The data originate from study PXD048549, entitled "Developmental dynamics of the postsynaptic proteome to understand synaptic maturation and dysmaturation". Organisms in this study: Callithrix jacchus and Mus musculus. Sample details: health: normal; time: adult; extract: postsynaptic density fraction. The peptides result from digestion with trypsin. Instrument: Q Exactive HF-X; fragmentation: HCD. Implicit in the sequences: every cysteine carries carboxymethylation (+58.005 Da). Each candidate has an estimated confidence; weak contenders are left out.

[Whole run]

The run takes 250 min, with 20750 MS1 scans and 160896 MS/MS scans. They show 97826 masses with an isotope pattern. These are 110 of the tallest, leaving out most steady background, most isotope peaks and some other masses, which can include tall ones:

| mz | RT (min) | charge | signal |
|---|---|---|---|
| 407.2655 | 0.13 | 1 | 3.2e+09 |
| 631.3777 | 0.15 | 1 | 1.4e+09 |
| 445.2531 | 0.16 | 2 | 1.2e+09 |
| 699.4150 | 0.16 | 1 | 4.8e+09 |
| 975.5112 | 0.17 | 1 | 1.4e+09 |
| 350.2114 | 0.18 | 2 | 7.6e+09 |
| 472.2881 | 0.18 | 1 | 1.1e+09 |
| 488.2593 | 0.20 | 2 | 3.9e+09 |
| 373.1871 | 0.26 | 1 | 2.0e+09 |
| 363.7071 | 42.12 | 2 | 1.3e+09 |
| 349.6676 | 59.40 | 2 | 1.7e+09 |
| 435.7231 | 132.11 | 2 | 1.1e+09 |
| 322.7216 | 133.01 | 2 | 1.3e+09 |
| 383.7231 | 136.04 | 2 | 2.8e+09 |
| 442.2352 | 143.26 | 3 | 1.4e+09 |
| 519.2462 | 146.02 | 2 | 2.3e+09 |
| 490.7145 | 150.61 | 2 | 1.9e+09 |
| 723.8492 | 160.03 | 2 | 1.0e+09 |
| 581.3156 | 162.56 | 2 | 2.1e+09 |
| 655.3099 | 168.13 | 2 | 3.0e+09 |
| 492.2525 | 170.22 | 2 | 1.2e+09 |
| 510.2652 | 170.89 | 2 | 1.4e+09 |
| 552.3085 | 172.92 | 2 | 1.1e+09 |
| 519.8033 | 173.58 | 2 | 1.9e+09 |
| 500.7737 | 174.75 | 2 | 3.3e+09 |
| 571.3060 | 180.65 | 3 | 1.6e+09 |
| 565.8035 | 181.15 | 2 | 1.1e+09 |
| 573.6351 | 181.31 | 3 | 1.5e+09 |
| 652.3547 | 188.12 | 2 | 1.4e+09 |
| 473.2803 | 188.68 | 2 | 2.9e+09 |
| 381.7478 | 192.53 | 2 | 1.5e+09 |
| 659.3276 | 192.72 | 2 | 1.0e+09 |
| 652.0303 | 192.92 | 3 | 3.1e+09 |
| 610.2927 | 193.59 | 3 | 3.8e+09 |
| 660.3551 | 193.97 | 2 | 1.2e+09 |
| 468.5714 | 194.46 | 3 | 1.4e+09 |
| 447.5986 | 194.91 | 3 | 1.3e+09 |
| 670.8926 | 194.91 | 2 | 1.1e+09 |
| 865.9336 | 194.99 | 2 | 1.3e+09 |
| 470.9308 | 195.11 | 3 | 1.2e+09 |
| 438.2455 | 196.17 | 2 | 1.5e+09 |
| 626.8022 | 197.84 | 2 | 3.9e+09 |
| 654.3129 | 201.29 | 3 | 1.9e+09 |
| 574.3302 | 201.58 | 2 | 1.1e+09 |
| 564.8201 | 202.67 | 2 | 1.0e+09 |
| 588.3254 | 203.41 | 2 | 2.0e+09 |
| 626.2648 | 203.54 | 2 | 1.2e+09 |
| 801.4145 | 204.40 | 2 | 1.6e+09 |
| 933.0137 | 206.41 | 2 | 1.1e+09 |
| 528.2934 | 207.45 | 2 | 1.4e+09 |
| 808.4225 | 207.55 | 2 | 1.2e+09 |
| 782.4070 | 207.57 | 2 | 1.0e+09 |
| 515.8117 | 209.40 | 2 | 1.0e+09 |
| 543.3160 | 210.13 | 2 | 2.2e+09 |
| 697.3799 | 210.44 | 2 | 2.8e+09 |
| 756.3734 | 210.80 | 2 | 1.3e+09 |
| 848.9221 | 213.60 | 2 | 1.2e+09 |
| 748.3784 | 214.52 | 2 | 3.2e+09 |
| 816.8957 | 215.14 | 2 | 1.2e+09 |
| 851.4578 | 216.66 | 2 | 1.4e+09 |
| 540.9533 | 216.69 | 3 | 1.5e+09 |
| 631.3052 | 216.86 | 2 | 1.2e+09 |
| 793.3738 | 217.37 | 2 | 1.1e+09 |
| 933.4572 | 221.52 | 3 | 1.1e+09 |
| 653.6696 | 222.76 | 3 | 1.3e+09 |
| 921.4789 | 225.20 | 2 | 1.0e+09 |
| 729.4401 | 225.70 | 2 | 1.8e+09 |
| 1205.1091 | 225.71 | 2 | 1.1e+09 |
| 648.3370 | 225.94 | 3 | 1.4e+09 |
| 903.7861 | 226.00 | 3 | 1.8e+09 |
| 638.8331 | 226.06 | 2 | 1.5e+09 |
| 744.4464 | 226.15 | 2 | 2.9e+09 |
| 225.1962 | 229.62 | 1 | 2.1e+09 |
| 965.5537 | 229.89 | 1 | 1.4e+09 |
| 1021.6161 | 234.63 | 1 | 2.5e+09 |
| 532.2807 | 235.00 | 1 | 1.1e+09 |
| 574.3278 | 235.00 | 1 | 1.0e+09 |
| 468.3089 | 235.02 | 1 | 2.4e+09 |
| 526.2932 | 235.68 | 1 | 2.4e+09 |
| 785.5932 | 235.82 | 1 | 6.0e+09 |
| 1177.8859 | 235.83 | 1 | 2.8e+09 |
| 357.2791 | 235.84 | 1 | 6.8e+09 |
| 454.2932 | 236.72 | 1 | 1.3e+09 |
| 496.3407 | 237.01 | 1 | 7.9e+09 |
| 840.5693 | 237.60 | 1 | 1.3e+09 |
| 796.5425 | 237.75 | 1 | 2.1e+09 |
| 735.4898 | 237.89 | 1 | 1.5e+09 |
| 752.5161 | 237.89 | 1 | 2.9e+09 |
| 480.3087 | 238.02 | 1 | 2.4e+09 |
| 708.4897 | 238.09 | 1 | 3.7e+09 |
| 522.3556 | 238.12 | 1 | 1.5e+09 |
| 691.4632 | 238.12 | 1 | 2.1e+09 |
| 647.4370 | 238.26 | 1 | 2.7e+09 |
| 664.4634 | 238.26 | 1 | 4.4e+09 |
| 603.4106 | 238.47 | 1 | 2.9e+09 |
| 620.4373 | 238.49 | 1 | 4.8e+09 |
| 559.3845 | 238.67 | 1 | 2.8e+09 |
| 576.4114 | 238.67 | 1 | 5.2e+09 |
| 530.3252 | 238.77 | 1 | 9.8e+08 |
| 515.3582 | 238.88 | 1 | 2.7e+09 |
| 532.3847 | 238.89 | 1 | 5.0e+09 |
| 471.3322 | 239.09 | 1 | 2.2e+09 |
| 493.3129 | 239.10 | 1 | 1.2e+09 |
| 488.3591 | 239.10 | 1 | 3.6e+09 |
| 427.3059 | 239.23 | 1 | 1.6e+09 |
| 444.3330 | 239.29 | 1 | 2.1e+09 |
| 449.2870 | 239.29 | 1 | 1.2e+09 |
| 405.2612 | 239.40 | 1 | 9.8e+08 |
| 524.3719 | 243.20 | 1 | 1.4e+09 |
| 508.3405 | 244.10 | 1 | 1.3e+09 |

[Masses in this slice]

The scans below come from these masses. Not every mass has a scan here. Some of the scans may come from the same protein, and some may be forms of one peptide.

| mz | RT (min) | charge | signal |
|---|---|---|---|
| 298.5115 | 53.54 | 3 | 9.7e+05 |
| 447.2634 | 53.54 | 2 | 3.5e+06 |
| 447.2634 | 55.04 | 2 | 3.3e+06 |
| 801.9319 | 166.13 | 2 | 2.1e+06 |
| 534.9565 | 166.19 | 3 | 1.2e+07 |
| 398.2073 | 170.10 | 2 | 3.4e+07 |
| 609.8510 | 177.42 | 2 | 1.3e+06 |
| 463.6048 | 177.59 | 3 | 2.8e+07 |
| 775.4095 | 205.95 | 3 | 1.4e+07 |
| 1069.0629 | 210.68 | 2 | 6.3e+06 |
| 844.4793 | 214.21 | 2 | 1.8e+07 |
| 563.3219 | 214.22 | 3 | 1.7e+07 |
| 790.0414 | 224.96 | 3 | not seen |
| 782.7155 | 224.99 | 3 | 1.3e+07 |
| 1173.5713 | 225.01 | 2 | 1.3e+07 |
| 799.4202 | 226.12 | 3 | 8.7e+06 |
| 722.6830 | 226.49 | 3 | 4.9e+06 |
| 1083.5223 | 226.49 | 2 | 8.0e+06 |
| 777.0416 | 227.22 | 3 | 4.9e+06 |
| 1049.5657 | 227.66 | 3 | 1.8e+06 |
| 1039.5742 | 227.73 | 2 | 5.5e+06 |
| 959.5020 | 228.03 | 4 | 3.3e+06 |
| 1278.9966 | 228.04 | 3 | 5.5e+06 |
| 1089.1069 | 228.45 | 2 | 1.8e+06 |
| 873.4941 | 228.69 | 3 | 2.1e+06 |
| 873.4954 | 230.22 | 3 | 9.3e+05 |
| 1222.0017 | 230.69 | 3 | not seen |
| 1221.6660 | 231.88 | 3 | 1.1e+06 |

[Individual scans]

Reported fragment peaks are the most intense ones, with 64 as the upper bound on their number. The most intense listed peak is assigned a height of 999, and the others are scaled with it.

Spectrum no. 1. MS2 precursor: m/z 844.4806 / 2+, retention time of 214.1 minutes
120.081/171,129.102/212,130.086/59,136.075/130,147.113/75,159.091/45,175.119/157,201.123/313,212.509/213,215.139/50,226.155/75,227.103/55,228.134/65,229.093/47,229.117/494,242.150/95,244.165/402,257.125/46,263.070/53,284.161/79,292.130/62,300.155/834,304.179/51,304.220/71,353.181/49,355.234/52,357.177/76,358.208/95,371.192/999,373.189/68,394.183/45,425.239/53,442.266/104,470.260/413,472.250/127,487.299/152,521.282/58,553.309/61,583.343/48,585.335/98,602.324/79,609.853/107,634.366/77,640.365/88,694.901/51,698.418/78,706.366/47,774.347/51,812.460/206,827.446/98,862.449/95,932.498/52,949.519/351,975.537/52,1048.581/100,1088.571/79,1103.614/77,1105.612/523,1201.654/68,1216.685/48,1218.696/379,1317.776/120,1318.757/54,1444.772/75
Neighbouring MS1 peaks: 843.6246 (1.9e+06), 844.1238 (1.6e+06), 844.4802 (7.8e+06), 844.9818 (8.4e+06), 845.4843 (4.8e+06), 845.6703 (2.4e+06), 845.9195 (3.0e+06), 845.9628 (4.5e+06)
Candidate: DLAAVLGVHNLLNNPK (0.99)
Protein: Tropomodulin 3 (TMOD2, U3CC20)
Annotation:
y1-H2O	129.10
y1-NH3	130.09
y1	147.11
a2	201.12
y2-H2O	226.16
int NL	228.13
int NN	229.09
b2	229.12
int AAV	242.15
y2	244.17
b3	300.16
b4-H2O	353.18
int LAAV	355.23
y3	358.21
b4	371.19
a5	442.27
b5	470.26
y4	472.25
y10++	553.31
b6	583.34
y5	585.34
y11++	609.85
b7	640.37
y13++	694.90
y6	698.42
y7	812.46
y8-NH3	932.50
y8	949.52
y9	1048.58
y10-NH3	1088.57
b11	1103.61
y10	1105.61
y11-NH3	1201.65
y11	1218.70
b14	1444.77

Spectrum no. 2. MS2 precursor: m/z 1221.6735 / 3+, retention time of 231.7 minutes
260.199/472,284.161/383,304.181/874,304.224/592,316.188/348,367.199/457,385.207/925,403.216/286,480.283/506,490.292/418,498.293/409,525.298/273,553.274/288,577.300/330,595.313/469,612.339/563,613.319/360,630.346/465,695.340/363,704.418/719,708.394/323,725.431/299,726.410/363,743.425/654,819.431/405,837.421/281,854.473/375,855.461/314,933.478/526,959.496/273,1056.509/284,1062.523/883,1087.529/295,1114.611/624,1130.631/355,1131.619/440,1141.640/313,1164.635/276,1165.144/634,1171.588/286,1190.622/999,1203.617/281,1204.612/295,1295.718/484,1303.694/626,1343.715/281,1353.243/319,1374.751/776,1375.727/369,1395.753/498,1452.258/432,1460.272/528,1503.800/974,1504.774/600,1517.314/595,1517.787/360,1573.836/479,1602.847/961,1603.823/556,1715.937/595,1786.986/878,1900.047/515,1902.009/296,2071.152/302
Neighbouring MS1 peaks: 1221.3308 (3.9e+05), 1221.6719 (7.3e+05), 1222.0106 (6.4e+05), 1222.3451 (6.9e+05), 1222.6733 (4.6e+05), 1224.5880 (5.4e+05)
Candidate: TLTSLNLESNFITGTGILALVEALKENDTLTEIK via the M+1 peak (0.99)
Protein: Tropomodulin 3 (TMOD2, U3CC20)
Annotation:
y2	260.20
b3	316.19
b4-H2O	385.21
b4	403.22
y4	490.29
b5-H2O	498.29
b6-H2O	612.34
b6-NH3	613.32
b6	630.35
y6	704.42
b7-H2O	725.43
b7-NH3	726.41
b7	743.43
y7	819.43
b8-H2O	854.47
b8-NH3	855.46
y8	933.48
b9	959.50
b10-NH3	1056.51
y9	1062.52
y21++	1114.61
y22++	1165.14
y10	1190.62
y11	1303.69
y25-NH3++	1343.72
y12	1374.75
y26++	1395.75
y27++	1460.27
y13	1503.80
y29++	1573.84
y14	1602.85
y15	1715.94
y16	1786.99
y17	1900.05

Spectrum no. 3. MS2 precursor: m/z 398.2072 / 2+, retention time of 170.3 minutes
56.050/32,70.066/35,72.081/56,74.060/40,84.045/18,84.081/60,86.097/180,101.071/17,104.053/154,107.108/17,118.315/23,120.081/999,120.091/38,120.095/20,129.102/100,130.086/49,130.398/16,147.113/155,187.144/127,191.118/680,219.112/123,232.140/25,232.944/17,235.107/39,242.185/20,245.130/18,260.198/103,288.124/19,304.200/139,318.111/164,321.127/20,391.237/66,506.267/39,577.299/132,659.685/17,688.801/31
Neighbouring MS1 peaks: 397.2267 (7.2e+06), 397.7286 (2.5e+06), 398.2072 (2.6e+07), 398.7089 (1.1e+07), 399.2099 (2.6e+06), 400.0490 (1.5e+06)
Candidate: AFADMLK (0.99)
Protein: Tropomodulin 3 (TMOD2, U3CC20)
Annotation:
imm. K-NH3	84.08
imm. L/I	86.10
imm. M	104.05
imm. F	120.08
y1-H2O	129.10
y1-NH3	130.09
y1	147.11
a2	191.12
b2	219.11
y2-H2O	242.19
int ML	245.13
y2	260.20
int ADM	318.11
y3	391.24
y4	506.27
y5	577.30

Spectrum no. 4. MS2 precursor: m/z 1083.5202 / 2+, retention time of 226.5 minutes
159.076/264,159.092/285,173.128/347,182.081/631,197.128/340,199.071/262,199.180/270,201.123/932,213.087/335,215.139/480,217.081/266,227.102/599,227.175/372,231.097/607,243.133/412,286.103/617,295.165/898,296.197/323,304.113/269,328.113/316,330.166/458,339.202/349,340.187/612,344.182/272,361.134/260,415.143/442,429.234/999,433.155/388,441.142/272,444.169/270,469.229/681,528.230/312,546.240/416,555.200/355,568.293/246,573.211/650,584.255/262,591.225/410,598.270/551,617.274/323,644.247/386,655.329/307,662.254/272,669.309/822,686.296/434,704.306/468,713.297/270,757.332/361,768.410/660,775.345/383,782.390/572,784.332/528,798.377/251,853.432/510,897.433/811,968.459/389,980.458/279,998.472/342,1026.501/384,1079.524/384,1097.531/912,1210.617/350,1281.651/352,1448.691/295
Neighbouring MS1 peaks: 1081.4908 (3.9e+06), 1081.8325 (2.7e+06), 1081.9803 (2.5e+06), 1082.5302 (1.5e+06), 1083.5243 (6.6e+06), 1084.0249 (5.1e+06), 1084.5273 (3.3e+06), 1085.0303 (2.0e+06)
Candidate: VTLDPELEEALASASDTELY (0.99)
Protein: Tropomodulin 3 (TMOD2, U3CC20)
Annotation:
a2	173.13
y1	182.08
b2	201.12
int SDT-H2O	286.10
y2	295.17
b3-H2O	296.20
int SDT	304.11
int TLD	330.17
int PEL	340.19
int TEL	344.18
int SASD	361.13
b4	429.23
int SDTE	433.16
int PELE	469.23
int PELEE	598.27
b6	655.33
int PELEEA	669.31
b7	768.41
b9	1026.50
b10-H2O	1079.52
b10	1097.53
b11	1210.62
b12	1281.65

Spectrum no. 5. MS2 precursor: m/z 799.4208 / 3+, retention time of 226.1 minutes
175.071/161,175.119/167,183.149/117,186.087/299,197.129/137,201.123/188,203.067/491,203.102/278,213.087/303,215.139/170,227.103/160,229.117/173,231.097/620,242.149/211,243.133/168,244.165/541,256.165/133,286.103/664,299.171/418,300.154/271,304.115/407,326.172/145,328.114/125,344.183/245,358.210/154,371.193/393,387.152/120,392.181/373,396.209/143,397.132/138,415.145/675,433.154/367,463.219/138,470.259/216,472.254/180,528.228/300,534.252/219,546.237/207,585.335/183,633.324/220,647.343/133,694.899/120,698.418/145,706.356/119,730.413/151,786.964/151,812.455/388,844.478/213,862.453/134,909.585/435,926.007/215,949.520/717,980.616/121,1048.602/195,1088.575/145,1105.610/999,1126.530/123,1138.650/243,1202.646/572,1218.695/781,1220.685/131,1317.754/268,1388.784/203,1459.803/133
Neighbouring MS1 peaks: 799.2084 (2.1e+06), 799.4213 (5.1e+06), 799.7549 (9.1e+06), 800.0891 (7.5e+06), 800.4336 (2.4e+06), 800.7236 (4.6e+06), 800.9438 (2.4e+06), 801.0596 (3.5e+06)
Against scan 1, this peptide measures about 708.29 Da heavier. Recurring here: scan 1's y5, y6, y7, y8, y9, y10, y11 and y13++.
Candidate: SDTELYDLAAVLGVHNLLNNPK (0.99)
Protein: Tropomodulin 3 (TMOD2, U3CC20)
Annotation:
a2	175.07
int DL-CO	201.12
b2	203.07
int TE-CO	203.10
int TE-H2O	213.09
int EL-CO	215.14
int DL	229.12
int TE	231.10
int AAV	242.15
int EL	243.13
y2	244.17
int LAA	256.17
b3-H2O	286.10
int DLA	300.15
b3	304.12
int TEL-H2O	326.17
int TEL	344.18
y3	358.21
int DLAA	371.19
int LYD	392.18
b4-H2O	415.15
b4	433.15
int YDLA	463.22
y4	472.25
b5-H2O	528.23
b5	546.24
y5	585.34
y13++	694.90
y6	698.42
y14++	730.41
y15++	786.96
y7	812.46
y16++	844.48
y17++	926.01
y8	949.52
y9	1048.60
y10-NH3	1088.58
y10	1105.61
y11	1218.70
y12	1317.75
y13	1388.78

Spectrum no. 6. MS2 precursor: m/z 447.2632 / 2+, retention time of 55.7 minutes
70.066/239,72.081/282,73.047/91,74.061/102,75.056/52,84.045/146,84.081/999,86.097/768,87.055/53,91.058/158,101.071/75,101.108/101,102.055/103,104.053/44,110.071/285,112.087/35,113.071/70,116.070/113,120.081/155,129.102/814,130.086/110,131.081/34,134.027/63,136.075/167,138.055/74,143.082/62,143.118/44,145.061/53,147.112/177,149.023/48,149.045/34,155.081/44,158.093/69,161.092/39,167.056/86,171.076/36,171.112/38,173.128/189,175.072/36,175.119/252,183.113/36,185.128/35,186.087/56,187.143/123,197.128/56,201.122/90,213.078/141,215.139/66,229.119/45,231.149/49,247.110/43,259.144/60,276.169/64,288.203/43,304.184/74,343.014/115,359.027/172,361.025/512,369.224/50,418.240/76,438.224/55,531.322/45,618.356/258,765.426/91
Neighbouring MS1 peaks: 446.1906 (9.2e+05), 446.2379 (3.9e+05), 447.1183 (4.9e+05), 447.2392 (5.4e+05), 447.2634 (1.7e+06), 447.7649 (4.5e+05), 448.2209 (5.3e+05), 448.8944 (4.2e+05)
Candidate: KFSLAATR (0.99)
Protein: Tropomodulin 3 (TMOD2, U3CC20)
Annotation:
imm. T	74.06
imm. K-NH3	84.08
imm. L/I	86.10
a1	101.11
imm. R-NH3	112.09
imm. F	120.08
y1-NH3	158.09
y1	175.12
b2-NH3	259.14
b2	276.17
y4	418.24
y5	531.32
b6	618.36
y7	765.43

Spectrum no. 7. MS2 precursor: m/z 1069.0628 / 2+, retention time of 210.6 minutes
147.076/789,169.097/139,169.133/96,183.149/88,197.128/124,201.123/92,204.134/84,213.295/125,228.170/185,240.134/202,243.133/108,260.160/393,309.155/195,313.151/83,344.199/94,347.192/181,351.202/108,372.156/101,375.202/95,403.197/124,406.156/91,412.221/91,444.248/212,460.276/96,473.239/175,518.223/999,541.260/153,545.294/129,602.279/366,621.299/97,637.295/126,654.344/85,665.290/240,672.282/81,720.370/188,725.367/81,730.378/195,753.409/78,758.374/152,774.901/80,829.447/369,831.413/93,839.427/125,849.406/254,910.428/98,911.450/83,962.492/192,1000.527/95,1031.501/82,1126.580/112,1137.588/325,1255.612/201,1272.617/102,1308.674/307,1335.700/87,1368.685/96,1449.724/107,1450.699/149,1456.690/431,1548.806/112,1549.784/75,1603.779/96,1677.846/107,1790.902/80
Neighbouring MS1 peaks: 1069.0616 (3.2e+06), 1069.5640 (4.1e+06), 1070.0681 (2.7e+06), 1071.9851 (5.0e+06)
Candidate: VKPVFEEPPNPTNVEISLQ (0.99)
Protein: Tropomodulin 3 (TMOD2, U3CC20)
Annotation:
y1	147.08
b2	228.17
y2-NH3	243.13
y2	260.16
int PPN	309.16
int NPT	313.15
int PVF	344.20
y3	347.19
int FEE	406.16
int PTNV	412.22
y4	460.28
int PVFE	473.24
int PTNVE	541.26
int PVFEE	602.28
int PPNPTN	621.30
int PTNVEI	654.34
b13++	725.37
b14++	774.90
b7	829.45
b15++	839.43
y9	1000.53
b10	1137.59
y12	1308.67
b12	1335.70
b13	1449.72
b14	1548.81
b15	1677.85

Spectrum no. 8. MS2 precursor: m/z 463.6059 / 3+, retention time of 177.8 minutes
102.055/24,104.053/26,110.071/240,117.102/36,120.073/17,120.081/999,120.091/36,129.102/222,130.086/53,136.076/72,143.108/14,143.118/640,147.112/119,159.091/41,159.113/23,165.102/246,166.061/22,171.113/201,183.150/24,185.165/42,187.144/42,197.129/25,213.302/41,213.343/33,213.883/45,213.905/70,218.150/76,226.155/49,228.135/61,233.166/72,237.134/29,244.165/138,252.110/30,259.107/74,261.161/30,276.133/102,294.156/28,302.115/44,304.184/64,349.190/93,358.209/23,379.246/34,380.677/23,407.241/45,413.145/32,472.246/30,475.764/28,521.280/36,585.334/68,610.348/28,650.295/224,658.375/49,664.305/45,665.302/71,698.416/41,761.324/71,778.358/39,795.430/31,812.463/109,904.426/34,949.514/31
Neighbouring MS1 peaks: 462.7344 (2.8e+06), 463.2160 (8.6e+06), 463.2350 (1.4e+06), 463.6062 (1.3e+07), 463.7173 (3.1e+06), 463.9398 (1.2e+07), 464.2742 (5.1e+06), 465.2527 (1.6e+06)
Compared with scan 1, the neutral mass is about 299.15 Da lighter. The peaks in common include that scan's y1, y2, y3, y4, y5, y6, y7 and y8. Shifted by that mass: scan 1's b5 to 171.11 (b2 here).
Candidate: AVLGVHNLLNNPK (0.99)
Protein: Tropomodulin 3 (TMOD2, U3CC20)
Annotation:
imm. H	110.07
y1-H2O	129.10
y1-NH3	130.09
a2	143.12
y1	147.11
b2	171.11
y2-H2O	226.16
y2	244.17
int GVH	294.16
y3	358.21
int LGVH	407.24
y4	472.25
y5	585.33
y6	698.42
y7-NH3	795.43
y7	812.46
y8	949.51

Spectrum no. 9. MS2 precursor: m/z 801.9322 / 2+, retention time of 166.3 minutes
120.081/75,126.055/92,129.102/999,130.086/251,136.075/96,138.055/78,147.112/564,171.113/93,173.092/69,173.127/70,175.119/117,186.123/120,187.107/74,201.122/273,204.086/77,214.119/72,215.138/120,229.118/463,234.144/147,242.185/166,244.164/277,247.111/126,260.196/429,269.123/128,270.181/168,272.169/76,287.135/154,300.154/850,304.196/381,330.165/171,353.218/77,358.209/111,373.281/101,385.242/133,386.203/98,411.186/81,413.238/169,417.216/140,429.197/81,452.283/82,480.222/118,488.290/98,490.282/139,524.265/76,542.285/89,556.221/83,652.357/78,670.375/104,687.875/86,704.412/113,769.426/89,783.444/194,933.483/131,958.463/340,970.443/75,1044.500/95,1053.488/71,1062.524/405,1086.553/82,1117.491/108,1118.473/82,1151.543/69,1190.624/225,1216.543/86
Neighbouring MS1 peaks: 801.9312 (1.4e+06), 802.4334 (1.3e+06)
Candidate: VEALKENDTLTEIK (0.99)
Protein: Tropomodulin 3 (TMOD2, U3CC20)
Annotation:
y1-H2O	129.10
y1-NH3	130.09
y1	147.11
a2	201.12
int TL	215.14
b2	229.12
y2-H2O	242.19
y2	260.20
b3	300.15
int DTL	330.17
a4	385.24
b4	413.24
y4	490.28
y11++	652.36
b6	670.38
y12++	687.88
y6	704.41
y8	933.48
y9	1062.52
y10	1190.62

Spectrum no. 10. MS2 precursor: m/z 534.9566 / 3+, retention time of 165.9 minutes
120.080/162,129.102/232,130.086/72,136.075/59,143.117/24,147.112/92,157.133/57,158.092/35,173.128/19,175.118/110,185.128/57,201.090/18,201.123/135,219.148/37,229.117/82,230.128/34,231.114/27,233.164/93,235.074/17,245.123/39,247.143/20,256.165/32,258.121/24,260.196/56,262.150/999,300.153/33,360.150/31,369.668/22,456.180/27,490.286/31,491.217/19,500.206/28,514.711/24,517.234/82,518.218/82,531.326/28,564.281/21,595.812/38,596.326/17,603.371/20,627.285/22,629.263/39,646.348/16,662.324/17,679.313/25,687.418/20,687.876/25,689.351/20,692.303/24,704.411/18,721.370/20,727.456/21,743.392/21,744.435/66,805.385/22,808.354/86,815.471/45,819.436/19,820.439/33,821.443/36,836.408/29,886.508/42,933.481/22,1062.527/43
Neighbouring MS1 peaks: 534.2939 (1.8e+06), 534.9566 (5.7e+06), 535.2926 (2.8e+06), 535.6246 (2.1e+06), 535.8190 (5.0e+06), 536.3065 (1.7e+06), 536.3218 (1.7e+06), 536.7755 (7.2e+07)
Same neutral mass as scan 9, in a different charge state and at about the same time. Recurring here: that scan's b3, y1, y2, y4, y6, y8, y9 and y12++.
Candidate: VEALKENDTLTEIK (0.99)
Protein: Tropomodulin 3 (TMOD2, U3CC20)
Annotation:
y1-H2O	129.10
y1-NH3	130.09
y1	147.11
a2	201.12
b2	229.12
y2	260.20
b3	300.15
y4	490.29
y10++	595.81
y5	603.37
y12++	687.88
y6	704.41
y13-H2O++	743.39
y7	819.44
y8	933.48
y9	1062.53

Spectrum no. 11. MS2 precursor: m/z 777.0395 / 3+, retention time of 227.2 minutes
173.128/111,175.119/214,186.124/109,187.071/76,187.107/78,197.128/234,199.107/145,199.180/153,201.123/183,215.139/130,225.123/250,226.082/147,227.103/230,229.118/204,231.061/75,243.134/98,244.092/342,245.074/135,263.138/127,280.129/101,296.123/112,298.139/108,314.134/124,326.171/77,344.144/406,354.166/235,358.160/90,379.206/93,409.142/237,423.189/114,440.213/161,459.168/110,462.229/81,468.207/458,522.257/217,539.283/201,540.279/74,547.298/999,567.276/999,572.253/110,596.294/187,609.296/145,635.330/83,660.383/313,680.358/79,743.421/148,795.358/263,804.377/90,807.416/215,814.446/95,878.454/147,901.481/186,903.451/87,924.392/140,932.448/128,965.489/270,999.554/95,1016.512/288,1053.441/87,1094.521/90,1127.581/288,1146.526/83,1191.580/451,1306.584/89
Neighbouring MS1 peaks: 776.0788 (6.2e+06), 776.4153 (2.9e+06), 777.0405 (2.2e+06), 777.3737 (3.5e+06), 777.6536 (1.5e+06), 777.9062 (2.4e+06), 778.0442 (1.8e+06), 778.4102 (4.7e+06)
Candidate: [Gln->pyro-Glu]-QLENVLDDLDPESAM[Oxidation]LPAGFR (0.99)
Protein: Tropomodulin 3 (TMOD2, U3CC20)
Annotation:
y1	175.12
a2	197.13
int PE-CO	199.11
int LD-CO	201.12
int LE-CO	215.14
b2	225.12
int EN-H2O	226.08
int PE	227.10
int LD	229.12
int DD	231.06
int LE	243.13
int EN	244.09
int PES-H2O	296.12
int PES	314.13
a3	326.17
int LDD	344.14
b3	354.17
y3	379.21
a4	440.21
int DDLD	459.17
b4	468.21
a5	539.28
y5	547.30
b5	567.28
y11++	596.29
y6	660.38
b6	680.36
y7-CH4SO	743.42
y7	807.42
y8	878.45
y9-CH4SO	901.48
y9	965.49
y10	1094.52
y11-CH4SO	1127.58
y11	1191.58
Likely also present: AFVHWYVGEGMEEGEFSEAR, 3+, precursor 777.35. Ions: y4 462.23, y5 609.30, y7 795.36, b6 804.38, b7 903.45, y9 1053.44

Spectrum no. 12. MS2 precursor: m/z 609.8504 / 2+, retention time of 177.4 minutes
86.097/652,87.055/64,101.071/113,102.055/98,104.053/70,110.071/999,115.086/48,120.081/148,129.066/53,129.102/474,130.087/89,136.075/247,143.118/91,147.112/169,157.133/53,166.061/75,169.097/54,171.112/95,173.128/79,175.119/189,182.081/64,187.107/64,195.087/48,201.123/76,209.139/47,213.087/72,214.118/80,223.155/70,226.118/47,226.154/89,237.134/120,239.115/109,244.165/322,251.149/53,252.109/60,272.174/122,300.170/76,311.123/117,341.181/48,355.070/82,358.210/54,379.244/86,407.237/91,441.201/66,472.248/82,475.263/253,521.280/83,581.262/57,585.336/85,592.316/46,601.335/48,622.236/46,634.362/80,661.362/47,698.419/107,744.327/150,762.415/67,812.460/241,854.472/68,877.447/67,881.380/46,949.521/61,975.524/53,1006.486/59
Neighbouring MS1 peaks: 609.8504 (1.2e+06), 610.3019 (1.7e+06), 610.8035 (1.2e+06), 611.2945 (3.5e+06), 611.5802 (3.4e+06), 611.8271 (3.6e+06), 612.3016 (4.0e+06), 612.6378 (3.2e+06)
Relative to scan 8, this peptide measures about 170.11 Da lighter. Shared peaks include scan 8's y1, y2, y3, y4, y5, y6, y7 and y8.
Candidate: LGVHNLLNNPK (0.99)
Protein: Tropomodulin 3 (TMOD2, U3CC20)
Annotation:
imm. L/I	86.10
imm. N	87.06
imm. H	110.07
y1-H2O	129.10
y1-NH3	130.09
a2	143.12
y1	147.11
b2	171.11
int VH-CO	209.14
y2-H2O	226.15
int VH	237.13
y2	244.17
int HN	252.11
y3-NH3	341.18
y3	358.21
a4	379.24
b4	407.24
y4	472.25
y8++	475.26
b5	521.28
y5	585.34
p-NH3++	601.34
b6	634.36
y6	698.42
y7	812.46
y8	949.52
b9	975.52

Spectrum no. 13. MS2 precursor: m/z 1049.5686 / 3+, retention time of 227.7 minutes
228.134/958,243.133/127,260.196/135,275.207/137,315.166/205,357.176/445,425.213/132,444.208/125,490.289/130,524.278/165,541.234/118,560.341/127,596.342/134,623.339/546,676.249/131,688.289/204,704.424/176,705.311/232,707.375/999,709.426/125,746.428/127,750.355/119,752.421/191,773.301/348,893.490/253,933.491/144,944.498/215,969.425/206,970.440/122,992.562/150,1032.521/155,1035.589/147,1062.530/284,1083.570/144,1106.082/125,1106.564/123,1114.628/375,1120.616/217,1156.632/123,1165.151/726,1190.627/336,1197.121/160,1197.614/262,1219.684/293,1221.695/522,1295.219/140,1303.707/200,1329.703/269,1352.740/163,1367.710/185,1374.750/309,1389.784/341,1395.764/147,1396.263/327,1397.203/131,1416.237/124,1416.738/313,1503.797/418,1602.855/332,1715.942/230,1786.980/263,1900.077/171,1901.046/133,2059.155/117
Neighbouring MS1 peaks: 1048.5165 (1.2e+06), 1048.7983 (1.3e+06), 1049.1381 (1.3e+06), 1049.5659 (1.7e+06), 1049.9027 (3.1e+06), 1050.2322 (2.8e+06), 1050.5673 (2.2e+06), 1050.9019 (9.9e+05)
Compared with scan 9, this peptide measures about 1543.83 Da heavier. Recurring here: scan 9's y2, y4, y6, y8, y9 and y10.
Candidate: NLESNFITGTGILALVEALKENDTLTEIK (0.99)
Protein: Tropomodulin 3 (TMOD2, U3CC20)
Annotation:
b2	228.13
int LE	243.13
y2	260.20
b3	357.18
b4	444.21
y4	490.29
b5-NH3	541.23
b6-NH3	688.29
y6	704.42
b6	705.31
y8	933.49
y19++	1035.59
y9	1062.53
y21++	1114.63
y22-NH3++	1156.63
y22++	1165.15
y10	1190.63
y23++	1221.70
y24++	1295.22
y11	1303.71
y12	1374.75
y26++	1395.76
y26++ iso1	1396.26
y13	1503.80
y14	1602.86
y15	1715.94
y16	1786.98
y17	1900.08

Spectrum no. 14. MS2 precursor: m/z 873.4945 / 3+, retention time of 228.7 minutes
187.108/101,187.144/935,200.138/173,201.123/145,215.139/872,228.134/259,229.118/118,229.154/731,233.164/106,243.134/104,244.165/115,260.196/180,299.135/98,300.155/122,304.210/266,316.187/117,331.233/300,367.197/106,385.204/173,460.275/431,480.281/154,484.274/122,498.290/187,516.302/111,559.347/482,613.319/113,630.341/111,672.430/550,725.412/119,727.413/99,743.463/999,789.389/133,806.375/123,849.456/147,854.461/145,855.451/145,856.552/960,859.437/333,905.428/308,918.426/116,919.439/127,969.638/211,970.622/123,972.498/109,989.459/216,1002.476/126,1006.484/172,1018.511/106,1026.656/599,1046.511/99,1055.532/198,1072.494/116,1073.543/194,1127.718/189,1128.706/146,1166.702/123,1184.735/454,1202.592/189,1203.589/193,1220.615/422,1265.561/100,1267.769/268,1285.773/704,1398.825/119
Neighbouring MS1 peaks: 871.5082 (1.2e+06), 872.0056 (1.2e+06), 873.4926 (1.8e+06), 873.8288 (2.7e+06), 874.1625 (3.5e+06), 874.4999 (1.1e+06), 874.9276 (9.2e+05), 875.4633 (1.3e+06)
Candidate: TLTSLNLESNFITGTGILALVEALK (0.99)
Protein: Tropomodulin 3 (TMOD2, U3CC20)
Annotation:
a2	187.14
int LN-CO	200.14
int SL	201.12
b2	215.14
int LN	228.13
int VE	229.12
int LE	243.13
y2	260.20
int VEA	300.16
b3	316.19
y3	331.23
b4-H2O	385.20
y4	460.28
b5-H2O	498.29
b5	516.30
y5	559.35
b6-NH3	613.32
b6	630.34
y6	672.43
b7-H2O	725.41
y7	743.46
b8-H2O	854.46
b8-NH3	855.45
y8	856.55
y9	969.64
y10	1026.66
b10-H2O	1055.53
b10	1073.54
y11	1127.72
y12-H2O	1166.70
y12	1184.74
b11-H2O	1202.59
b11-NH3	1203.59
b11	1220.62
y13-H2O	1267.77
y13	1285.77

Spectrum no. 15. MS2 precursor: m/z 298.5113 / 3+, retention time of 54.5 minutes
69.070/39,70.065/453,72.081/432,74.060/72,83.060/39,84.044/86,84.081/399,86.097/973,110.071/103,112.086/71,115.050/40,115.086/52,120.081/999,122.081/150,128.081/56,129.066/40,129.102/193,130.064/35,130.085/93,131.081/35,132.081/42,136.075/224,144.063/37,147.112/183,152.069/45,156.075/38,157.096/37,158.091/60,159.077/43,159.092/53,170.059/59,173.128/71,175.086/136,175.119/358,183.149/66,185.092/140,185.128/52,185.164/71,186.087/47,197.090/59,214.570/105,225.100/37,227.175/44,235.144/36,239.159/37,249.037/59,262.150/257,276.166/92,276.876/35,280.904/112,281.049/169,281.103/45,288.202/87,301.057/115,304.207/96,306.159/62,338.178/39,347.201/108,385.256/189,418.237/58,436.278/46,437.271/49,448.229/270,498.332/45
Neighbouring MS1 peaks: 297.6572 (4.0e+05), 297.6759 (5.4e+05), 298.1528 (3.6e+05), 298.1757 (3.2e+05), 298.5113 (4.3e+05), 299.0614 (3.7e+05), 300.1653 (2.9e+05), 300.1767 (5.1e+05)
Same neutral mass as scan 6, in a different charge state. The peaks in common include scan 6's b2, y1 and y4.
Candidate: KFSLAATR (0.90)
Protein: Tropomodulin 3 (TMOD2, U3CC20)
Annotation:
imm. T	74.06
imm. K-NH3	84.08
imm. L/I	86.10
imm. R-NH3	112.09
imm. F	120.08
y1-NH3	158.09
y1	175.12
b2	276.17
y3	347.20
y4	418.24

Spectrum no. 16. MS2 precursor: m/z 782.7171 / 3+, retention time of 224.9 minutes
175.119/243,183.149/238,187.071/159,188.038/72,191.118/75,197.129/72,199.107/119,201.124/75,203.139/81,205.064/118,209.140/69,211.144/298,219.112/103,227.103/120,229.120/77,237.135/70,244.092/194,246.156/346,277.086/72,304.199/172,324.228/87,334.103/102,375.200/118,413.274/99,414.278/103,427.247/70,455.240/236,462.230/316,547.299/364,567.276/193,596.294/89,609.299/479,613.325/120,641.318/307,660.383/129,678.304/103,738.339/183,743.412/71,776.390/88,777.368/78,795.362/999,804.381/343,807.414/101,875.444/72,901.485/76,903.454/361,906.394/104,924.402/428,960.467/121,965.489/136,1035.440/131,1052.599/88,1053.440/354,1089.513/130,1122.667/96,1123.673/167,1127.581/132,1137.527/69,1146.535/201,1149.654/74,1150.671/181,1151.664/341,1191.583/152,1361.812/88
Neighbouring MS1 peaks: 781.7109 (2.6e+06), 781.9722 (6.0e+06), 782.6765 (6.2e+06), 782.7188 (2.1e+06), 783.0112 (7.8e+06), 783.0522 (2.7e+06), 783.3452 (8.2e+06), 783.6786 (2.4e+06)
Against scan 11, this peptide measures about 17.03 Da heavier. The peaks in common include scan 11's y1, y5, y6, y7, y9, y11 and y11++.
Candidate: QLENVLDDLDPESAM[Oxidation]LPAGFR (0.90)
Protein: Tropomodulin 3 (TMOD2, U3CC20)
Annotation:
y1	175.12
y5	547.30
b5-NH3	567.28
y11++	596.29
y6	660.38
y7	807.41
y9-CH4SO	901.49
y9	965.49
y11-CH4SO	1127.58
y11	1191.58
Likely also present: AFVHWYVGEGM[Oxidation]EEGEFSEAR, 3+, precursor 782.68. Ions: b2 219.11, y2 246.16, y3 375.20, b4 455.24, y4 462.23, y5 609.30, b5 641.32, y6 738.34, y7 795.36, b6 804.38, b7 903.45, y8 924.40, b8 960.47, b9 1089.51, b10 1146.54

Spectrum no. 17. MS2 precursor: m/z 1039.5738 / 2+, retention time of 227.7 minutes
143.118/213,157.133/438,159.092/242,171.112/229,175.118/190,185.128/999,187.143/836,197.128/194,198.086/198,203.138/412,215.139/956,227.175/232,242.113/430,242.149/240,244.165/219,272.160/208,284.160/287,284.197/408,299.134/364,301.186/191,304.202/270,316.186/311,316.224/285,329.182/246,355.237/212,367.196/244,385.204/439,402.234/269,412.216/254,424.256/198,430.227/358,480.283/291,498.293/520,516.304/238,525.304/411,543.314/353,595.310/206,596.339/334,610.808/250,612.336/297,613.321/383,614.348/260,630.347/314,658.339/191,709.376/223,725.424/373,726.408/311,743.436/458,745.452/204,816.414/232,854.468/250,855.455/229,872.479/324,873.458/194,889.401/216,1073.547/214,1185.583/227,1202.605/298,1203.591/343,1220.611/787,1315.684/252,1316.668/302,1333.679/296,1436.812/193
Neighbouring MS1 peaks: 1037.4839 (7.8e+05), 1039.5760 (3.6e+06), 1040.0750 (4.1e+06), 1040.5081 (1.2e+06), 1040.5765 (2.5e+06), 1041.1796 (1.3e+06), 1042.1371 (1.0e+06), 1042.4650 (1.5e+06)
Against scan 14, this peptide measures about 540.33 Da lighter. Recurring here: scan 14's b2, b3, b5, b6, b10 and b11. Shifted by that mass: that scan's y7 to 203.14 (y2 here), y8 to 316.22 (y3 here), y13 to 745.45 (y8 here).
Candidate: TLTSLNLESNFITGTGILAL (0.99)
Protein: Tropomodulin 3 (TMOD2, U3CC20)
Annotation:
int GI-CO	143.12
int GI	171.11
y2-H2O	185.13
a2	187.14
b2-H2O	197.13
y2	203.14
b2	215.14
int IL	227.18
int ITG	272.16
int GIL	284.20
b3	316.19
y3	316.22
int GTGI	329.18
int GILA	355.24
b4-H2O	385.20
b5-H2O	498.29
b5	516.30
b6-H2O	612.34
b6-NH3	613.32
b6	630.35
b7-H2O	725.42
b7-NH3	726.41
b7	743.44
y8	745.45
b8-H2O	854.47
b8-NH3	855.46
b8	872.48
b10	1073.55
b11-H2O	1202.61
b11-NH3	1203.59
b11	1220.61
b12-H2O	1315.68
b12-NH3	1316.67
b12	1333.68

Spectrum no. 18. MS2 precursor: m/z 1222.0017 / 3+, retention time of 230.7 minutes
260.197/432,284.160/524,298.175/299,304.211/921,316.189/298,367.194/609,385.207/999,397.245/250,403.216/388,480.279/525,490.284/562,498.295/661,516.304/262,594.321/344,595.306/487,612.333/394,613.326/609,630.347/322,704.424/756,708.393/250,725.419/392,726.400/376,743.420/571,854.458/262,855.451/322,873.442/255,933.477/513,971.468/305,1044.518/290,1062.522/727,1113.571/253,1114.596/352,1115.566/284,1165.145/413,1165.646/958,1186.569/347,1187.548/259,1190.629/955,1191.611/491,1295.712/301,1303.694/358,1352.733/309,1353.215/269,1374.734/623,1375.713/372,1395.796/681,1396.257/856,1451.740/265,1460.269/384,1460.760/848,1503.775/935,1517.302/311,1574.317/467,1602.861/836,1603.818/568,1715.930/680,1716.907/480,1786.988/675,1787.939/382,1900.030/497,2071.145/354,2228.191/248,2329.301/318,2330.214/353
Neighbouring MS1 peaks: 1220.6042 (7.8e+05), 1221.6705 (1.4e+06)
Candidate: TLTSLNLESN[Deamidated]FITGTGILALVEALKENDTLTEIK via the M+1 peak (0.85) or another sequence or form (0.15)
Protein: Tropomodulin 3 (TMOD2, U3CC20)
Annotation:
y2	260.20
b3-H2O	298.18
b3	316.19
b4-H2O	385.21
b4	403.22
y4	490.28
b5-H2O	498.30
b5	516.30
b6-H2O	612.33
b6-NH3	613.33
b6	630.35
y6	704.42
b7-H2O	725.42
b7-NH3	726.40
b7	743.42
b8-H2O	854.46
b8-NH3	855.45
y8	933.48
y9-H2O	1044.52
y9	1062.52
y21++	1114.60
y22++	1165.15
y22++ iso1	1165.65
y10	1190.63
y11	1303.69
y25++	1352.73
y12	1374.73
y26++	1396.26
y27-H2O++	1451.74
y27++	1460.76
y13	1503.78
y28++	1517.30
y29++	1574.32
y14	1602.86
y15	1715.93
y16	1786.99
y17	1900.03
y21	2228.19
y22	2329.30

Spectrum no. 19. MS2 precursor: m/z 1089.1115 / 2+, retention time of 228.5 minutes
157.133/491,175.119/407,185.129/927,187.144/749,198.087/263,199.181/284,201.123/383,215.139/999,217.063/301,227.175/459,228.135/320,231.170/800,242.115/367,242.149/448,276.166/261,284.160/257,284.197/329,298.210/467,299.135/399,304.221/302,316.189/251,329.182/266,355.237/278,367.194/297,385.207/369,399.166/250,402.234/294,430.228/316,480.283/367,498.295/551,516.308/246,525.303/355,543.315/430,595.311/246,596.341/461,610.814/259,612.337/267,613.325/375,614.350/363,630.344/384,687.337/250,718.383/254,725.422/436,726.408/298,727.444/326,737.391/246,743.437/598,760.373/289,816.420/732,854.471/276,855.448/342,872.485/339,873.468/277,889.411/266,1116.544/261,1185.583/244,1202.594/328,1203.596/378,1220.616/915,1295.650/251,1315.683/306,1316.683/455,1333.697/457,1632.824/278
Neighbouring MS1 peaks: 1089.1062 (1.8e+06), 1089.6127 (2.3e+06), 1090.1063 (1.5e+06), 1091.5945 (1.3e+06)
Against scan 17, this peptide measures about 99.08 Da heavier. Recurring here: scan 17's b2, b3, b5, b6, b7, b8, b11 and b12.
Candidate: TLTSLNLESNFITGTGILALV (0.90)
Protein: Tropomodulin 3 (TMOD2, U3CC20)
Annotation:
int LA-CO	157.13
int LA	185.13
a2	187.14
int IL-CO	199.18
int SL	201.12
b2	215.14
int IL	227.18
int LN	228.14
y2	231.17
y3-H2O	284.20
int ILA	298.21
b3	316.19
int GTGI	329.18
int GILA	355.24
b4-H2O	385.21
b5-H2O	498.30
b5	516.31
b6-H2O	612.34
b6-NH3	613.33
b6	630.34
b7-H2O	725.42
b7-NH3	726.41
b7	743.44
b8-H2O	854.47
b8-NH3	855.45
b8	872.49
b11-H2O	1202.59
b11-NH3	1203.60
b11	1220.62
b12-H2O	1315.68
b12-NH3	1316.68
b12	1333.70
b16-NH3	1632.82

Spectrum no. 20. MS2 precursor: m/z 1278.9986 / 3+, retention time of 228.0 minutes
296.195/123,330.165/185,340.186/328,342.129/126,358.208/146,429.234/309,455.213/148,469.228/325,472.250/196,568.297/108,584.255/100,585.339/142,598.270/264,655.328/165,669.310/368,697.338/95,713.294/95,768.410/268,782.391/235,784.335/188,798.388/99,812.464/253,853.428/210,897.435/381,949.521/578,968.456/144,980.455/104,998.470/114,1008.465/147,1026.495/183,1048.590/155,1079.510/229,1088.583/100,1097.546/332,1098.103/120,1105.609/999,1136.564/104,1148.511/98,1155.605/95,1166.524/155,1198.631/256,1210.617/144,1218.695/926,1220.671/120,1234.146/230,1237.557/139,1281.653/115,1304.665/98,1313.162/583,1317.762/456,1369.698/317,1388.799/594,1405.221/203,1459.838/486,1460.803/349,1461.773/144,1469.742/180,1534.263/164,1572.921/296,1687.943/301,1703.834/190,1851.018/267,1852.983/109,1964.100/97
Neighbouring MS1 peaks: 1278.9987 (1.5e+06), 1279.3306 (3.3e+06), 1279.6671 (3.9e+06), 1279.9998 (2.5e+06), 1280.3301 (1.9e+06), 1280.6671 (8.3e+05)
Against scan 5, this peptide measures about 1438.73 Da heavier. Recurring here: that scan's y5, y7, y8, y9, y10, y11, y12 and y13.
Candidate: VTLDPELEEALASASDTELYDLAAVLGVHNLLNNPK (0.99)
Protein: Tropomodulin 3 (TMOD2, U3CC20)
Annotation:
b3-H2O	296.20
int TLD	330.17
int PEL	340.19
int DPE	342.13
y3	358.21
b4	429.23
int LDPE	455.21
int PELE	469.23
y4	472.25
y5	585.34
int PELEE	598.27
b6	655.33
int PELEEA	669.31
b7	768.41
y7	812.46
y8	949.52
b9	1026.50
y9	1048.59
b10-H2O	1079.51
y10-NH3	1088.58
b10	1097.55
y10	1105.61
y22++	1198.63
b11	1210.62
y11	1218.70
y23++	1234.15
b12	1281.65
y25-NH3++	1304.67
y25++	1313.16
y12	1317.76
y13	1388.80
y27++	1405.22
y14	1459.84
y28++	1469.74
y29++	1534.26
y15	1572.92
y16	1687.94
y17	1851.02
y18	1964.10

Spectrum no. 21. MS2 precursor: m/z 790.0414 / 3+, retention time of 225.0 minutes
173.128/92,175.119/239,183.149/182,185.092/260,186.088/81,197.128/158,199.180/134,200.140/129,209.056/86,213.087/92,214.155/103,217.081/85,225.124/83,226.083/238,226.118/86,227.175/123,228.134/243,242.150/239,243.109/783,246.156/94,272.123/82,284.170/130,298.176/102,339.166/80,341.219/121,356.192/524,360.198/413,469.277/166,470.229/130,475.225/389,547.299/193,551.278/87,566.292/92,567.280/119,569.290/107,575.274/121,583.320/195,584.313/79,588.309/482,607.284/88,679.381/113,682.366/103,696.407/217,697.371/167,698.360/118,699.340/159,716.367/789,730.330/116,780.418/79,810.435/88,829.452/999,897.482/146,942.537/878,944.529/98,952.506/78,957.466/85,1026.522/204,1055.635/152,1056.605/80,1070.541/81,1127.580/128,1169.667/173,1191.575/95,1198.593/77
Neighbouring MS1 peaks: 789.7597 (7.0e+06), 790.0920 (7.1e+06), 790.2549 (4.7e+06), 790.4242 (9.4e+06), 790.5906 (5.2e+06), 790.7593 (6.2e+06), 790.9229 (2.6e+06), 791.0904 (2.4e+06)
Candidate: QLENVLDDLDPESAM[Oxidation]LPAGFR with a sodium ion in place of a proton (+21.982 Da) (unlocalised) (0.40) or another sequence or form (0.60)
Protein: Tropomodulin 3 (TMOD2, U3CC20), if the peptide is right
Annotation:
y1	175.12
a2	214.16
b2-NH3	225.12
b2	242.15
y5	547.30
b5-H2O	566.29
b5-NH3	567.28
b6-H2O	679.38
y11-CH4SO	1127.58
y11	1191.58

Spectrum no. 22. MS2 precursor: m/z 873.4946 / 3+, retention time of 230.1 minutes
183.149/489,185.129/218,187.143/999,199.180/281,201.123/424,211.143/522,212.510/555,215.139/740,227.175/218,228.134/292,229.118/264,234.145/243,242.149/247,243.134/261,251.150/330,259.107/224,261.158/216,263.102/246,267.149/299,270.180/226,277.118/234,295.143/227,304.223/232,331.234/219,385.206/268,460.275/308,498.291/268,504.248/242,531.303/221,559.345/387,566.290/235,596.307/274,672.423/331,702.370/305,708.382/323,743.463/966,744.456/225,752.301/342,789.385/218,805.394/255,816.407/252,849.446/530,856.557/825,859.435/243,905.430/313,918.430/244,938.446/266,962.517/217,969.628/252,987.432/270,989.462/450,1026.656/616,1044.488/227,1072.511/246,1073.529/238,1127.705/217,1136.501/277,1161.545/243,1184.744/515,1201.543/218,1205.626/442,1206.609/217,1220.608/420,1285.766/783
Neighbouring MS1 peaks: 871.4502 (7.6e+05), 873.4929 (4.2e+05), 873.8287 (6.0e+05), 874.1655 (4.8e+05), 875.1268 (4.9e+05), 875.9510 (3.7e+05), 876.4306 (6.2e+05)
The same precursor as scan 14. The peaks in common include that scan's y6, y7, y8, y9, y10, y11, y12 and y13.
Candidate: TLTSLNLESNFITGTGILALVEALK (0.99)
Protein: Tropomodulin 3 (TMOD2, U3CC20)
Annotation:
a2	187.14
b2	215.14
y3	331.23
b4-H2O	385.21
y4	460.28
b5-H2O	498.29
y5	559.35
y6	672.42
y7	743.46
y8	856.56
y9	969.63
y10	1026.66
b10	1073.53
y11	1127.71
y12	1184.74
b11	1220.61
y13	1285.77

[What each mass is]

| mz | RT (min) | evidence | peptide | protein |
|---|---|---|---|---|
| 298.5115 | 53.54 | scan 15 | KFSLAATR | TMOD2 |
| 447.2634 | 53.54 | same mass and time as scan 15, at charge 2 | KFSLAATR | TMOD2 |
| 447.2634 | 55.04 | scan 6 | KFSLAATR | TMOD2 |
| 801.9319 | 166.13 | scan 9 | VEALKENDTLTEIK | TMOD2 |
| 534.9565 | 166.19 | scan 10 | VEALKENDTLTEIK | TMOD2 |
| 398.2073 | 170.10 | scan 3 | AFADMLK | TMOD2 |
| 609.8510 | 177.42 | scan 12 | LGVHNLLNNPK | TMOD2 |
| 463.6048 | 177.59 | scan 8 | AVLGVHNLLNNPK | TMOD2 |
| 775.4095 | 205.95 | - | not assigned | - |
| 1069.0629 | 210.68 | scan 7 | VKPVFEEPPNPTNVEISLQ | TMOD2 |
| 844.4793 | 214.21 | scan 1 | DLAAVLGVHNLLNNPK | TMOD2 |
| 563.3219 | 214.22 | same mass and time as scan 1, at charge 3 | DLAAVLGVHNLLNNPK | TMOD2 |
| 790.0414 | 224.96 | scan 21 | QLENVLDDLDPESAM[Oxidation]LPAGFR plus a sodium ion in place of a proton (+21.982 Da), site not determined (only a guess) | TMOD2, if the peptide is right |
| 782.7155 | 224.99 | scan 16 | QLENVLDDLDPESAM[Oxidation]LPAGFR | TMOD2 |
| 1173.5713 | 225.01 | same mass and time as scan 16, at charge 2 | QLENVLDDLDPESAM[Oxidation]LPAGFR | TMOD2 |
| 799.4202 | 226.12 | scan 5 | SDTELYDLAAVLGVHNLLNNPK | TMOD2 |
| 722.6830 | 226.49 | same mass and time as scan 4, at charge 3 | VTLDPELEEALASASDTELY | TMOD2 |
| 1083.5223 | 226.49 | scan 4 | VTLDPELEEALASASDTELY | TMOD2 |
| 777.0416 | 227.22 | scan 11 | [Gln->pyro-Glu]-QLENVLDDLDPESAM[Oxidation]LPAGFR | TMOD2 |
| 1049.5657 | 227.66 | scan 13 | NLESNFITGTGILALVEALKENDTLTEIK | TMOD2 |
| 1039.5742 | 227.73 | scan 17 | TLTSLNLESNFITGTGILAL | TMOD2 |
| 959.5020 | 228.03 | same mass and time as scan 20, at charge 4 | VTLDPELEEALASASDTELYDLAAVLGVHNLLNNPK | TMOD2 |
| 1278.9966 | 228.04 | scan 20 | VTLDPELEEALASASDTELYDLAAVLGVHNLLNNPK | TMOD2 |
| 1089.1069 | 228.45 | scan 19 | TLTSLNLESNFITGTGILALV | TMOD2 |
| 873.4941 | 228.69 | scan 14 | TLTSLNLESNFITGTGILALVEALK | TMOD2 |
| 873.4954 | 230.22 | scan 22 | TLTSLNLESNFITGTGILALVEALK | TMOD2 |
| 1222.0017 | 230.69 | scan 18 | TLTSLNLESN[Deamidated]FITGTGILALVEALKENDTLTEIK via the M+1 peak | TMOD2 |
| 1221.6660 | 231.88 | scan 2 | TLTSLNLESNFITGTGILALVEALKENDTLTEIK via the M+1 peak | TMOD2 |

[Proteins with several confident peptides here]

- Scans 1, 2, 3, 4, 5, 6, 7, 8, 9, 10, 11, 12, 13, 14, 15, 16, 17, 18, 19, 20 and 22: 16 peptides of Tropomodulin 3 (TMOD2, U3CC20). These scans cover residues 31-51, 113-148, 172-190, 230-237, 245-251 and 255-288 of its 351 residues. Scan 21 may belong here too.